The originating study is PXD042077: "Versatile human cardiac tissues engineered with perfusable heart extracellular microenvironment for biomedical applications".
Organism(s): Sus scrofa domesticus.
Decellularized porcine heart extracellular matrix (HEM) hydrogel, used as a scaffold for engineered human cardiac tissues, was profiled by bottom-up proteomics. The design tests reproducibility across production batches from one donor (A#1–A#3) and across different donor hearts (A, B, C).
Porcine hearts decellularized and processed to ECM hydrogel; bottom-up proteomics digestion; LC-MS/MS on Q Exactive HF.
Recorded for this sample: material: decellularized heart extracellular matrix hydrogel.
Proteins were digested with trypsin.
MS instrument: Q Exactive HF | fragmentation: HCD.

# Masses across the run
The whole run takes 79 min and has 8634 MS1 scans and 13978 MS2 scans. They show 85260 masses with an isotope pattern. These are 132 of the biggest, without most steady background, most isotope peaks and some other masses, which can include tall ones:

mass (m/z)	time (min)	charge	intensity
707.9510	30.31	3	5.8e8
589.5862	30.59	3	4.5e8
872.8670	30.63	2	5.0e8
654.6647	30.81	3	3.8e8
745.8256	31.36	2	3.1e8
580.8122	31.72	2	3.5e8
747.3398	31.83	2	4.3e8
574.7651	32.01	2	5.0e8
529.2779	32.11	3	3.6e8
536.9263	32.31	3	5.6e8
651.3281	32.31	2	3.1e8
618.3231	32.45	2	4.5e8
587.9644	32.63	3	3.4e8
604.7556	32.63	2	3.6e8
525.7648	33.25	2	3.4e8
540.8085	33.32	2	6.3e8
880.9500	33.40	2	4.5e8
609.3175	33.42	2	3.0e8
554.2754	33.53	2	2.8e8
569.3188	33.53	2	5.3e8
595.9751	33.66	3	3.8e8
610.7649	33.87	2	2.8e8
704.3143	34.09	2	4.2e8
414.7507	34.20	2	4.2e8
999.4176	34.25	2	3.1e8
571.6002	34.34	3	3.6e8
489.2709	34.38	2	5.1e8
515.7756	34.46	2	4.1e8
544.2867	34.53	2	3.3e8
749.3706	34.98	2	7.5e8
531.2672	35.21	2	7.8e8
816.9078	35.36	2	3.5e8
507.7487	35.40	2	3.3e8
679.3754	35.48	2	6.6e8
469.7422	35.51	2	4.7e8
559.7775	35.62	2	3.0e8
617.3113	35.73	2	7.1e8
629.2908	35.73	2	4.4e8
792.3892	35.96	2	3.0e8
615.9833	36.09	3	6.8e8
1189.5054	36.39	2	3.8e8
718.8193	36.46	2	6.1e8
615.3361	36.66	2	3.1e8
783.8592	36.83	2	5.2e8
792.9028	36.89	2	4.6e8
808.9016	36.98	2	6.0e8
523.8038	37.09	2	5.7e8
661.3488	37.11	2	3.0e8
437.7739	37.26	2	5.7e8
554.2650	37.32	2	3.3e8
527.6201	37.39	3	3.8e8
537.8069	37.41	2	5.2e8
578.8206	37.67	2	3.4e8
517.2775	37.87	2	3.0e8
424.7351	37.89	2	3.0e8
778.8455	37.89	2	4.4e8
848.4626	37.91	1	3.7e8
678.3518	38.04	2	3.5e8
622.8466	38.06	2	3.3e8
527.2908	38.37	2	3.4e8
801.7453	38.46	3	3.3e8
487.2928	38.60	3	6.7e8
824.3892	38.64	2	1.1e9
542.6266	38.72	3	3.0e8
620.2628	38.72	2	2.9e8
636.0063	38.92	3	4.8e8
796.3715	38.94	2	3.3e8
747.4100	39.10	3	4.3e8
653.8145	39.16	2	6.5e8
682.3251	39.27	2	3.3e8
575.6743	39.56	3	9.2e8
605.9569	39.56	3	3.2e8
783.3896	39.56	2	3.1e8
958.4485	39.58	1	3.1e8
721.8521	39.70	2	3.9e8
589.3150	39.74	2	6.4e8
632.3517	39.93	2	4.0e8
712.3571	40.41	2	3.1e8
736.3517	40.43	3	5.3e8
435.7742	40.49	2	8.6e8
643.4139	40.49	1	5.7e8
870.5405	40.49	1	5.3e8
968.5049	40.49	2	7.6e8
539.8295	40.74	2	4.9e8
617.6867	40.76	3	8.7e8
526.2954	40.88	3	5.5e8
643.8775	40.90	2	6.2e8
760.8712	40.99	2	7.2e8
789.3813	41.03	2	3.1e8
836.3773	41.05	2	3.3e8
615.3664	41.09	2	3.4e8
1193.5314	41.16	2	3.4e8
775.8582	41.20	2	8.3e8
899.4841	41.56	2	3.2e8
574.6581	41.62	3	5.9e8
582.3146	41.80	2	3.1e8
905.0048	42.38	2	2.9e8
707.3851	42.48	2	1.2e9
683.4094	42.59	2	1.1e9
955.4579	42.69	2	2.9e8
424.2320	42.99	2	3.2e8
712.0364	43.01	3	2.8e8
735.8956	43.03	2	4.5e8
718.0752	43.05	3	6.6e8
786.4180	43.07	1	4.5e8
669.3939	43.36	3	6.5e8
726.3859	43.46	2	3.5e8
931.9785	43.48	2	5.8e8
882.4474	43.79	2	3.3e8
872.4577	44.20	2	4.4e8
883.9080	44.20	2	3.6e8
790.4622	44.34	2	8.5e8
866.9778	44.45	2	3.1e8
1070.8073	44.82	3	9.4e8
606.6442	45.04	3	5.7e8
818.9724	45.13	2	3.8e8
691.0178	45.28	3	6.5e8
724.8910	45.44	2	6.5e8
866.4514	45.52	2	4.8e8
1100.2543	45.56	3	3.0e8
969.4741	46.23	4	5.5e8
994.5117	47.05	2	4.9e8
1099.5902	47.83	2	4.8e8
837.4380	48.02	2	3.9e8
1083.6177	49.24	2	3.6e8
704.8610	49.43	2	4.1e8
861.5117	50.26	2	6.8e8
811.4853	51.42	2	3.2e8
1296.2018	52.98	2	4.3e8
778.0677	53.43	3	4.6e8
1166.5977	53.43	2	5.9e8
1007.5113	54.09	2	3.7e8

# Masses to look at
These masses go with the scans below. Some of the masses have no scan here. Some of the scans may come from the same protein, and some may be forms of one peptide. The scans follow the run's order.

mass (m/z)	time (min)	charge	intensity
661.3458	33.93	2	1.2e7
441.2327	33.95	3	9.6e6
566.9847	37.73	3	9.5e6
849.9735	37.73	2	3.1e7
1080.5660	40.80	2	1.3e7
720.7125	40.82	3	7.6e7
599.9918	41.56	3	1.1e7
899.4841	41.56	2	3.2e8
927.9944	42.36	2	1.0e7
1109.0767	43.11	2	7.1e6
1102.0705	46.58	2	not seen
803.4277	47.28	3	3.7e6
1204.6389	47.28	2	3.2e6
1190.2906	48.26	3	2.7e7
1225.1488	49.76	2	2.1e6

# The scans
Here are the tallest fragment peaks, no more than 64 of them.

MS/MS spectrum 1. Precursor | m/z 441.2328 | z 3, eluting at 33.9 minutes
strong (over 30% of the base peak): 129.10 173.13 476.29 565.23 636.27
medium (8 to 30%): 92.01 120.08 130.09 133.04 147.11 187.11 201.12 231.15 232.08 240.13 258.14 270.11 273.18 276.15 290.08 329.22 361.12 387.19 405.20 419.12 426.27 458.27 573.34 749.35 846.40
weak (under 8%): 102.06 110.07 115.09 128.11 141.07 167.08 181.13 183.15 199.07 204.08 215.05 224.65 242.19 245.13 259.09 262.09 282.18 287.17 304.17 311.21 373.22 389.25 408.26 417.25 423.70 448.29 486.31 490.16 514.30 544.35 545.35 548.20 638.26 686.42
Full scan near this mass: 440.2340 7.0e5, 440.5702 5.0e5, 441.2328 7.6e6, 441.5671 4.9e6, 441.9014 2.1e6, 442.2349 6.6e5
Fragment ions: 147.11 y1, 276.15 y2, 405.20 y3, 565.23 y4, 636.27 y5, 749.35 y6, 846.40 y7, 423.70 y7^2, 201.12 b2, 329.22 b3, 476.29 b4, 573.34 b5, 287.17 b5^2, 686.42 b6, 129.10 y1-H2O, 130.09 y1-NH3, 258.14 y2-H2O, 387.19 y3-H2O, 548.20 y4-NH3, 311.21 b3-H2O, 458.27 b4-H2O, 173.13 a2, 448.29 a4, 545.35 a5, 204.08 internal AC[Carbamidomethyl]-CO, 232.08 internal AC[Carbamidomethyl], 242.19 internal LK, 245.13 internal FP, 259.09 internal EE, 262.09 internal C[Carbamidomethyl]E-CO, 282.18 internal PLA, 290.08 internal C[Carbamidomethyl]E, 361.12 internal AC[Carbamidomethyl]E, 373.22 internal KFP, 389.25 internal LKF, 419.12 internal C[Carbamidomethyl]EE, 486.31 internal LKFP, 490.16 internal AC[Carbamidomethyl]EE, 102.06 imm E, 120.08 imm F, 133.04 imm C(cam)
Best match: SLKFPLAC[Carbamidomethyl]EEK
Confidence: 99%
From: Titin (A0A8D0P1X1)

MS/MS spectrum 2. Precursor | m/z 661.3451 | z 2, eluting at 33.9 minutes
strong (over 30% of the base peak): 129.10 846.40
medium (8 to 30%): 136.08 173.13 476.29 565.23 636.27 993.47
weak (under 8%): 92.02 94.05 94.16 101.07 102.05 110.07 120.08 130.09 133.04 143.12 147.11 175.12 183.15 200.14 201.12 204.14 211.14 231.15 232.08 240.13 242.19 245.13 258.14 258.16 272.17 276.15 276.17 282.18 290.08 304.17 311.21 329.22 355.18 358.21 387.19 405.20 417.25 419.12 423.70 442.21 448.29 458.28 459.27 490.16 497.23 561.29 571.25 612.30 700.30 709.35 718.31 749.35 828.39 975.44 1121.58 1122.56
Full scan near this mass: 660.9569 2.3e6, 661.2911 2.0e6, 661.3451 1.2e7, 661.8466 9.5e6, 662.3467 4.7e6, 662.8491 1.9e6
The same neutral mass as scan 1, in a different charge state and at about the same time. Recurring here: scan 1's y1, y2, y3, y4, y5, y6, y7 and y7^2.
Fragment ions: 147.11 y1, 276.15 y2, 405.20 y3, 565.23 y4, 636.27 y5, 749.35 y6, 846.40 y7, 423.70 y7^2, 993.47 y8, 497.23 y8^2, 1121.58 y9, 561.29 y9^2, 201.12 b2, 329.22 b3, 476.29 b4, 129.10 y1-H2O, 130.09 y1-NH3, 258.14 y2-H2O, 387.19 y3-H2O, 828.39 y7-H2O, 311.21 b3-H2O, 458.28 b4-H2O, 173.13 a2, 448.29 a4, 183.15 internal PL-CO, 211.14 internal PL, 232.08 internal AC[Carbamidomethyl], 242.19 internal LK, 245.13 internal FP, 282.18 internal PLA, 290.08 internal C[Carbamidomethyl]E, 358.21 internal FPL, 419.12 internal C[Carbamidomethyl]EE, 442.21 internal PLAC[Carbamidomethyl], 490.16 internal AC[Carbamidomethyl]EE, 571.25 internal PLAC[Carbamidomethyl]E, 700.30 internal PLAC[Carbamidomethyl]EE, 102.05 imm E, 120.08 imm F, 133.04 imm C(cam)
Best match: SLKFPLAC[Carbamidomethyl]EEK
Confidence: 99%
From: Titin (A0A8D0P1X1)

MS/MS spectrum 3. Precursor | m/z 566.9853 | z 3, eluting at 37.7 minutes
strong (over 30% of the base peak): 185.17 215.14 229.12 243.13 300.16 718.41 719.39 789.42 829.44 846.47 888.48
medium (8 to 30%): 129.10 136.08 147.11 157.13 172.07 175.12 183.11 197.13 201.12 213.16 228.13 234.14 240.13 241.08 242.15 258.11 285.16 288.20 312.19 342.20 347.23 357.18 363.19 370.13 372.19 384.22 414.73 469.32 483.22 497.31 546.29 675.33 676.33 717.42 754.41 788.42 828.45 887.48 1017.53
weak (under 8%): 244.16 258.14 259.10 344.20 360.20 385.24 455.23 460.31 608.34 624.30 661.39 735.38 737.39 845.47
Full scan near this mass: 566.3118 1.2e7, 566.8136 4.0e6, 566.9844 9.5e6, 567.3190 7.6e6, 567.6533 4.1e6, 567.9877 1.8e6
Fragment ions: 147.11 y1, 234.14 y2, 347.23 y3, 460.31 y4, 661.39 y6, 718.41 y7, 846.47 y8, 213.16 b2, 384.22 b4, 497.31 b5, 754.41 b7, 129.10 y1-H2O, 828.45 y8-H2O, 829.44 y8-NH3, 414.73 y8-H2O^2, 735.38 y14-NH3^2, 608.34 b6-NH3, 737.39 b7-NH3, 185.17 a2, 469.32 a5, 259.10 internal GSN, 285.16 internal ING, 357.18 internal QEV, 372.19 internal VQGS
Best match: VINGIQEVQGSNILSK
Confidence: 99%
From: Titin (A0A8D0P1X1)

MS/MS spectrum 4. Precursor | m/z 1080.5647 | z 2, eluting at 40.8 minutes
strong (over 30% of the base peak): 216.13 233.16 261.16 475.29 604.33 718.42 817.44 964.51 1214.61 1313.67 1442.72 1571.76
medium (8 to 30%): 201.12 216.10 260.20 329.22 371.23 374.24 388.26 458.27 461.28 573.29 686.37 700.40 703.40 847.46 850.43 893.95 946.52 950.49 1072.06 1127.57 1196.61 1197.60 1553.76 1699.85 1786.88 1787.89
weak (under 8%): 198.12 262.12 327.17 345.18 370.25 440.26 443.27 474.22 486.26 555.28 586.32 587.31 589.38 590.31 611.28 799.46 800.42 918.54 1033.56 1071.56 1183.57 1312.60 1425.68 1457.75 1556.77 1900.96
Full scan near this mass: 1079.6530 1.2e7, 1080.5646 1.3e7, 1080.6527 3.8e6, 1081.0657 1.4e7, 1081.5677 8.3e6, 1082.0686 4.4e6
Fragment ions: 260.20 y2, 388.26 y3, 475.29 y4, 604.33 y5, 703.40 y6, 817.44 y7, 964.51 y8, 1127.57 y9, 1214.61 y10, 1313.67 y11, 1442.72 y12, 1571.76 y13, 1699.85 y14, 850.43 y14^2, 1786.88 y15, 893.95 y15^2, 950.49 y16^2, 261.16 b2, 374.24 b3, 461.28 b4, 718.42 b6, 847.46 b7, 946.52 b8, 1033.56 b9, 1196.61 b10, 370.25 y3-H2O, 371.23 y3-NH3, 458.27 y4-NH3, 586.32 y5-H2O, 587.31 y5-NH3, 686.37 y6-NH3, 800.42 y7-NH3, 555.28 y9-H2O^2, 1553.76 y13-H2O, 443.27 b4-H2O, 700.40 b6-H2O, 590.31 b10-NH3^2, 233.16 a2, 1071.56 prec-H2O^2, 1072.06 prec-NH3^2, 198.12 internal SK-H2O, 201.12 internal IS, 216.13 internal SK, 262.12 internal FN, 327.17 internal SKE-H2O, 329.22 internal ISK, 345.18 internal SKE, 474.22 internal SKEE, 486.26 internal KEEV, 1787.89 y15 13C
Best match: FLISKEEVSYFNVESQLK
Confidence: 99%
From: Titin (A0A8D0P1X1)

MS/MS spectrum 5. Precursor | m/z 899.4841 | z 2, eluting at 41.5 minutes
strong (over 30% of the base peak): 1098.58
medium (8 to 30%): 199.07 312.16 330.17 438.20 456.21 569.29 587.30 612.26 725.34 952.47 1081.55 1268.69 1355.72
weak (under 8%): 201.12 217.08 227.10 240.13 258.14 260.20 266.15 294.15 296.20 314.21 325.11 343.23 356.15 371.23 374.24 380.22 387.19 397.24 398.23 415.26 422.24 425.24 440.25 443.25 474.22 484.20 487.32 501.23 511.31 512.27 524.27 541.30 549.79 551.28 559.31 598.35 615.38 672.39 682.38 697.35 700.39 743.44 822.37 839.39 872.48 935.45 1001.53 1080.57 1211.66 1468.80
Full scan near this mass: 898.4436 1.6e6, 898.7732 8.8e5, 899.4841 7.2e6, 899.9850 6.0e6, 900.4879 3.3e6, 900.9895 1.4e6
Fragment ions: 260.20 y2, 374.24 y3, 487.32 y4, 615.38 y5, 743.44 y6, 872.48 y7, 1001.53 y8, 1098.58 y9, 549.79 y9^2, 1211.66 y10, 1268.69 y11, 1355.72 y12, 1468.80 y13, 217.08 b2, 330.17 b3, 443.25 b4, 587.30 b6, 700.39 b7, 598.35 y5-NH3, 1080.57 y9-H2O, 1081.55 y9-NH3, 199.07 b2-H2O, 312.16 b3-H2O, 425.24 b4-H2O, 512.27 b5-H2O, 569.29 b6-H2O, 682.38 b7-H2O, 415.26 a4, 559.31 a6, 672.39 a7, 201.12 internal SL, 227.10 internal PE, 240.13 internal LSG-H2O, 258.14 internal LSG, 296.20 internal SLL-H2O, 314.21 internal SLL, 356.15 internal PEE, 371.23 internal LLSG, 484.20 internal PEEQ, 612.26 internal PEEQQ, 725.34 internal PEEQQL
Best match: ESLLSGIPEEQQLNLK
Confidence: 99%
From: Titin (A0A8D0P1X1)

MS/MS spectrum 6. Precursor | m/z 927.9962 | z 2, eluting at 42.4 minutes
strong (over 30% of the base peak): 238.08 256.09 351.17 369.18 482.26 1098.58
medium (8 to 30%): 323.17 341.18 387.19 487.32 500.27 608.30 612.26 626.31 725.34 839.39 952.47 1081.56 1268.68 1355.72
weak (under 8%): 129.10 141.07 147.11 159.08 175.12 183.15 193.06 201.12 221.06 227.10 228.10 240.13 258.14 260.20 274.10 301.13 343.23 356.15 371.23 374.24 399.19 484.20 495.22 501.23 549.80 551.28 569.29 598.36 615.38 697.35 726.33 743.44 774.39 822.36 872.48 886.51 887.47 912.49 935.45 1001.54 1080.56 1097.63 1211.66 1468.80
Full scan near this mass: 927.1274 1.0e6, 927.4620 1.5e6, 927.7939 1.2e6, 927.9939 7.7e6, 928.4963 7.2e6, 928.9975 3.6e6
Against scan 5, the neutral mass is about 57.02 Da heavier. The peaks in common include scan 5's y6, y7, y9, y9^2, y10, y11, y12 and y13. Moved by the same mass: scan 5's b2 to 274.10, b3 to 387.19, b4 to 500.27.
Fragment ions: 147.11 y1, 260.20 y2, 374.24 y3, 487.32 y4, 615.38 y5, 743.44 y6, 872.48 y7, 1098.58 y9, 549.80 y9^2, 1211.66 y10, 1268.68 y11, 1355.72 y12, 1468.80 y13, 274.10 b2, 387.19 b3, 500.27 b4, 129.10 y1-H2O, 598.36 y5-NH3, 1080.56 y9-H2O, 1081.56 y9-NH3, 256.09 b2-H2O, 369.18 b3-H2O, 482.26 b4-H2O, 569.29 b5-H2O, 626.31 b6-H2O, 159.08 a1, 201.12 internal SL, 227.10 internal PE, 240.13 internal LSG-H2O, 258.14 internal LSG, 356.15 internal PEE, 371.23 internal LLSG, 484.20 internal PEEQ, 612.26 internal PEEQQ, 725.34 internal PEEQQL
Best match: [Carbamidomethyl]-ESLLSGIPEEQQLNLK
Confidence: 65%
Other possibilities: E[Carbamidomethyl]SLLSGIPEEQQLNLK 5%; something else 30%
From: Titin (A0A8D0P1X1), if the peptide is right

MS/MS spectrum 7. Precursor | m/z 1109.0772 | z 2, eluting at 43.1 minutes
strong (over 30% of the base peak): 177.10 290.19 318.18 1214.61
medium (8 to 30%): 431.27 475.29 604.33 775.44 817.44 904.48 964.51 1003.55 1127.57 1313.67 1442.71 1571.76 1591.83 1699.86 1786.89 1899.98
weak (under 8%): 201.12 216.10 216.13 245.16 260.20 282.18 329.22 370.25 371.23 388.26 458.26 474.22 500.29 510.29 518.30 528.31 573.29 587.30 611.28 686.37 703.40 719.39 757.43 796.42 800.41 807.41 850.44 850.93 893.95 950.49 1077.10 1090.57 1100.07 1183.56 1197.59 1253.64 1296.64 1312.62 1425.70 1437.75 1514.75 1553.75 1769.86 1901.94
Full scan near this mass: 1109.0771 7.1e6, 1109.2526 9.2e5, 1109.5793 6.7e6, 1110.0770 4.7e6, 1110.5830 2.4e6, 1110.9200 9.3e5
Compared with scan 4, this peptide measures about 57.03 Da heavier. Recurring here: scan 4's y10, y11, y12, y13, y14, y15, y15^2 and y16^2. Shifted by that mass: scan 4's b2 to 318.18, b3 to 431.27, b4 to 518.30, b6 to 775.44, b7 to 904.48.
Fragment ions: 260.20 y2, 388.26 y3, 475.29 y4, 604.33 y5, 703.40 y6, 817.44 y7, 964.51 y8, 1127.57 y9, 1214.61 y10, 1313.67 y11, 1442.71 y12, 1571.76 y13, 1699.86 y14, 1786.89 y15, 893.95 y15^2, 1899.98 y16, 950.49 y16^2, 318.18 b2, 431.27 b3, 518.30 b4, 775.44 b6, 904.48 b7, 1003.55 b8, 1090.57 b9, 1253.64 b10, 1514.75 b12, 807.41 b13^2, 370.25 y3-H2O, 371.23 y3-NH3, 458.26 y4-NH3, 587.30 y5-NH3, 686.37 y6-NH3, 800.41 y7-NH3, 1197.59 y10-NH3, 1296.64 y11-NH3, 1553.75 y13-H2O, 1769.86 y15-NH3, 500.29 b4-H2O, 757.43 b6-H2O, 177.10 a1, 290.19 a2, 1100.07 prec-H2O^2, 201.12 internal IS, 216.10 internal SQ, 216.13 internal SK, 329.22 internal ISK, 474.22 internal SKEE
Best match: [Carbamidomethyl]-FLISKEEVSYFNVESQLK
Confidence: 70%
Other possibilities: something else 30%
From: Titin (A0A8D0P1X1), if the peptide is right

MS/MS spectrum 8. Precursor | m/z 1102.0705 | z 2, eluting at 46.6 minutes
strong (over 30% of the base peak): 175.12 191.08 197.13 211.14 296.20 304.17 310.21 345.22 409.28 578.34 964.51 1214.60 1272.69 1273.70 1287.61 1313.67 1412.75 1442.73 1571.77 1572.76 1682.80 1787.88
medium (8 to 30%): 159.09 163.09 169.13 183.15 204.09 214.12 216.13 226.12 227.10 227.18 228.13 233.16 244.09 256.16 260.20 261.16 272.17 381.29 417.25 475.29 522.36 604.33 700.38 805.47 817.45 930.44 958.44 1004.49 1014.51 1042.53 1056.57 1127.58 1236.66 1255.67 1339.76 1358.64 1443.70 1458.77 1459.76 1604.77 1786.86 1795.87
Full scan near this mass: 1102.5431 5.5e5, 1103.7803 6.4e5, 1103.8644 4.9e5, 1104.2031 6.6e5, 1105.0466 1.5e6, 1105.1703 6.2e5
Relative to scan 4, this peptide measures about 43.01 Da heavier. The peaks in common include scan 4's y7, y8, y9, y10, y11, y12, y13 and y15. Moved by the same mass: that scan's b2 to 304.17, b3 to 417.25.
Fragment ions: 260.20 y2, 475.29 y4, 604.33 y5, 817.45 y7, 964.51 y8, 1127.58 y9, 1214.60 y10, 1313.67 y11, 1442.73 y12, 1571.77 y13, 1786.86 y15, 191.08 b1, 304.17 b2, 417.25 b3, 163.09 a1, 1572.76 y13 13C, 1787.88 y15 13C
Best match: [Carbamyl]-FLISKEEVSYFNVESQLK
Confidence: 90%
From: Titin (A0A8D0P1X1)

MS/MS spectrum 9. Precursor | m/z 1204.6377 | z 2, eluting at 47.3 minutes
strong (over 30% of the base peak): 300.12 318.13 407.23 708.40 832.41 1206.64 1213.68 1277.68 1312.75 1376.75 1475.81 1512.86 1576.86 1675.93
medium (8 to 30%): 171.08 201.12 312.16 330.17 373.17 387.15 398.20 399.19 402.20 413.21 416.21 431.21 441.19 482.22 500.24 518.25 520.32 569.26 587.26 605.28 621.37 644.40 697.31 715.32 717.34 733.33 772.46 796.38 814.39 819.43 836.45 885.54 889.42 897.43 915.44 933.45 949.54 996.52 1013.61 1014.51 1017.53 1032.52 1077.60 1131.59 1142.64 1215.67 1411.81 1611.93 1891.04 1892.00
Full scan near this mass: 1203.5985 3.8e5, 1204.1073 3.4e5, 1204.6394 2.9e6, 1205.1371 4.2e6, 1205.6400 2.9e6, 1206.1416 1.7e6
Fragment ions: 407.23 y3, 520.32 y4, 621.37 y5, 708.40 y6, 836.45 y7, 949.54 y8, 1077.60 y9, 1206.64 y10, 1277.68 y11, 1376.75 y12, 1475.81 y13, 1576.86 y14, 1675.93 y15, 1891.04 y17, 318.13 b3, 431.21 b4, 518.25 b5, 605.28 b6, 733.33 b7, 832.41 b8, 933.45 b9, 1032.52 b10, 1131.59 b11, 644.40 y6-CH4SO, 772.46 y7-CH4SO, 819.43 y7-NH3, 885.54 y8-CH4SO, 1013.61 y9-CH4SO, 1142.64 y10-CH4SO, 1213.68 y11-CH4SO, 1312.75 y12-CH4SO, 1411.81 y13-CH4SO, 1512.86 y14-CH4SO, 1611.93 y15-CH4SO, 171.08 b2-H2O, 300.12 b3-H2O, 413.21 b4-H2O, 500.24 b5-H2O, 587.26 b6-H2O, 715.32 b7-H2O, 814.39 b8-H2O, 915.44 b9-H2O, 1014.51 b10-H2O, 201.12 internal LS, 312.16 internal SEL-H2O, 330.17 internal SEL, 402.20 internal SSQV, 416.21 internal LSSQ
Best match: TSELSSQVTVVAEQLQSTIM[Oxidation]LK
Confidence: 99%
From: Titin (A0A8D0P1X1)

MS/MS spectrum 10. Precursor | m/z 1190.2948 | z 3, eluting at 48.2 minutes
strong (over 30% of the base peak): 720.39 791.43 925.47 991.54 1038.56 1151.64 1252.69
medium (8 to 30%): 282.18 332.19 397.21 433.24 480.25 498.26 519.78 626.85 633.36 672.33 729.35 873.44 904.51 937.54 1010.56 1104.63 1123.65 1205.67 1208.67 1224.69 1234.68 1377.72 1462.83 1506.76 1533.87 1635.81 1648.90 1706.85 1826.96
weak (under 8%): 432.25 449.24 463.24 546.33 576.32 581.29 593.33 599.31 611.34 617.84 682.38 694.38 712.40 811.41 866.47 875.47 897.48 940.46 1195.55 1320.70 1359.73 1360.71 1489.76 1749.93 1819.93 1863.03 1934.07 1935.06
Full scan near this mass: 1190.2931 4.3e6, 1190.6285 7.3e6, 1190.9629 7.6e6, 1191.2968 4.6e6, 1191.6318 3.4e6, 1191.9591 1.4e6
Fragment ions: 332.19 y3, 433.24 y4, 546.33 y5, 633.36 y6, 720.39 y7, 791.43 y8, 904.51 y9, 991.54 y10, 1104.63 y11, 1205.67 y12, 1320.70 y13, 1377.72 y14, 1506.76 y15, 1635.81 y16, 1706.85 y17, 1819.93 y18, 672.33 b5, 729.35 b6, 925.47 b8, 463.24 b8^2, 1038.56 b9, 519.78 b9^2, 1151.64 b10, 576.32 b10^2, 1252.69 b11, 626.85 b11^2, 1462.83 b13, 1533.87 b14, 1648.90 b15, 1749.93 b16, 875.47 b16^2, 1863.03 b17, 1934.07 b18, 1234.68 b11-H2O, 617.84 b11-H2O^2, 866.47 b16-H2O^2, 897.48 a8, 1010.56 a9, 1123.65 a10, 1224.69 a11, 282.18 internal PLA, 397.21 internal PLAD, 498.26 internal PLADT, 611.34 internal PLADTI
Best match: [Carbamidomethyl]-SLREEGPVILTPLADTIAEEGDTISLASSITNAK
Confidence: 50%
Other possibilities: SLRE[Carbamidomethyl]EGPVILTPLADTIAEEGDTISLASSITNAK 5%; SLREE[Carbamidomethyl]GPVILTPLADTIAEEGDTISLASSITNAK 5%; something else 40%
From: Titin (A0A8D0P1X1), if the peptide is right

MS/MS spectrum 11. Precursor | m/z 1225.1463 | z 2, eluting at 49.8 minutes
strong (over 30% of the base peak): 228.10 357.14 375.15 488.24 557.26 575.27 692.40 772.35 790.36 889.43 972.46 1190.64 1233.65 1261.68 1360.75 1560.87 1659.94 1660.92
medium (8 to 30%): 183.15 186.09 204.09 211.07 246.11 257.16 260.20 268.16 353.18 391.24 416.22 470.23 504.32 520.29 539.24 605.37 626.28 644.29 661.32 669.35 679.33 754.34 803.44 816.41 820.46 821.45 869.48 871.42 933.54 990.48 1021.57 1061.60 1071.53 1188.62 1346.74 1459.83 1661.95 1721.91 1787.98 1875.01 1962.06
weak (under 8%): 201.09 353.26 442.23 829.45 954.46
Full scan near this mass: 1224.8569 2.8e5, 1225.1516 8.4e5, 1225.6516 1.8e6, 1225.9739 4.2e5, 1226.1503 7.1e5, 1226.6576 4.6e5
Fragment ions: 260.20 y2, 391.24 y3, 504.32 y4, 605.37 y5, 692.40 y6, 820.46 y7, 933.54 y8, 1061.60 y9, 1190.64 y10, 1261.68 y11, 1360.75 y12, 1459.83 y13, 1560.87 y14, 1659.94 y15, 1962.06 y18, 246.11 b2, 375.15 b3, 488.24 b4, 575.27 b5, 790.36 b7, 889.43 b8, 990.48 b9, 1188.62 b11, 228.10 b2-H2O, 357.14 b3-H2O, 470.23 b4-H2O, 557.26 b5-H2O, 644.29 b6-H2O, 772.35 b7-H2O, 871.42 b8-H2O, 972.46 b9-H2O, 1071.53 b10-H2O, 201.09 internal AE, 416.22 internal LSSQ, 442.23 internal AEQL
Best match: [Carbamidomethyl]-TSELSSQVTVVAEQLQSTIMLK
Confidence: 75%
Other possibilities: something else 25%
From: Titin (A0A8D0P1X1), if the peptide is right

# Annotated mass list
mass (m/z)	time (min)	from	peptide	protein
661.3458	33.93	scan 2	SLKFPLAC[Carbamidomethyl]EEK	Titin (A0A8D0P1X1)
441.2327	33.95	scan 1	SLKFPLAC[Carbamidomethyl]EEK	Titin (A0A8D0P1X1)
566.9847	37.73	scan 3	VINGIQEVQGSNILSK	Titin (A0A8D0P1X1)
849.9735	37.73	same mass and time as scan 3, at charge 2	VINGIQEVQGSNILSK	Titin (A0A8D0P1X1)
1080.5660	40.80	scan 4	FLISKEEVSYFNVESQLK	Titin (A0A8D0P1X1)
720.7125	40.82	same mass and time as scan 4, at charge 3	FLISKEEVSYFNVESQLK	Titin (A0A8D0P1X1)
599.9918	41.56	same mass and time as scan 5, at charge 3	ESLLSGIPEEQQLNLK	Titin (A0A8D0P1X1)
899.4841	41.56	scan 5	ESLLSGIPEEQQLNLK	Titin (A0A8D0P1X1)
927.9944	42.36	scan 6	[Carbamidomethyl]-ESLLSGIPEEQQLNLK (uncertain)	Titin (A0A8D0P1X1), if the peptide is right
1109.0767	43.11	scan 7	[Carbamidomethyl]-FLISKEEVSYFNVESQLK (uncertain)	Titin (A0A8D0P1X1), if the peptide is right
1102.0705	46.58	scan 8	[Carbamyl]-FLISKEEVSYFNVESQLK	Titin (A0A8D0P1X1)
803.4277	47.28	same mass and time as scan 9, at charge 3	TSELSSQVTVVAEQLQSTIM[Oxidation]LK	Titin (A0A8D0P1X1)
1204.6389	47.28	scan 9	TSELSSQVTVVAEQLQSTIM[Oxidation]LK	Titin (A0A8D0P1X1)
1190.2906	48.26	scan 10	[Carbamidomethyl]-SLREEGPVILTPLADTIAEEGDTISLASSITNAK (uncertain)	Titin (A0A8D0P1X1), if the peptide is right
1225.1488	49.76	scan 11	[Carbamidomethyl]-TSELSSQVTVVAEQLQSTIMLK (uncertain)	Titin (A0A8D0P1X1), if the peptide is right

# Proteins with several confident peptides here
- Scans 1, 2, 3, 4, 5, 8 and 9: 5 peptides of Titin (A0A8D0P1X1). These scans cover residues 3854-3875, 4077-4087, 4114-4145 and 4275-4292 of its 27034 residues. Scans 6, 7, 10 and 11 may belong here too.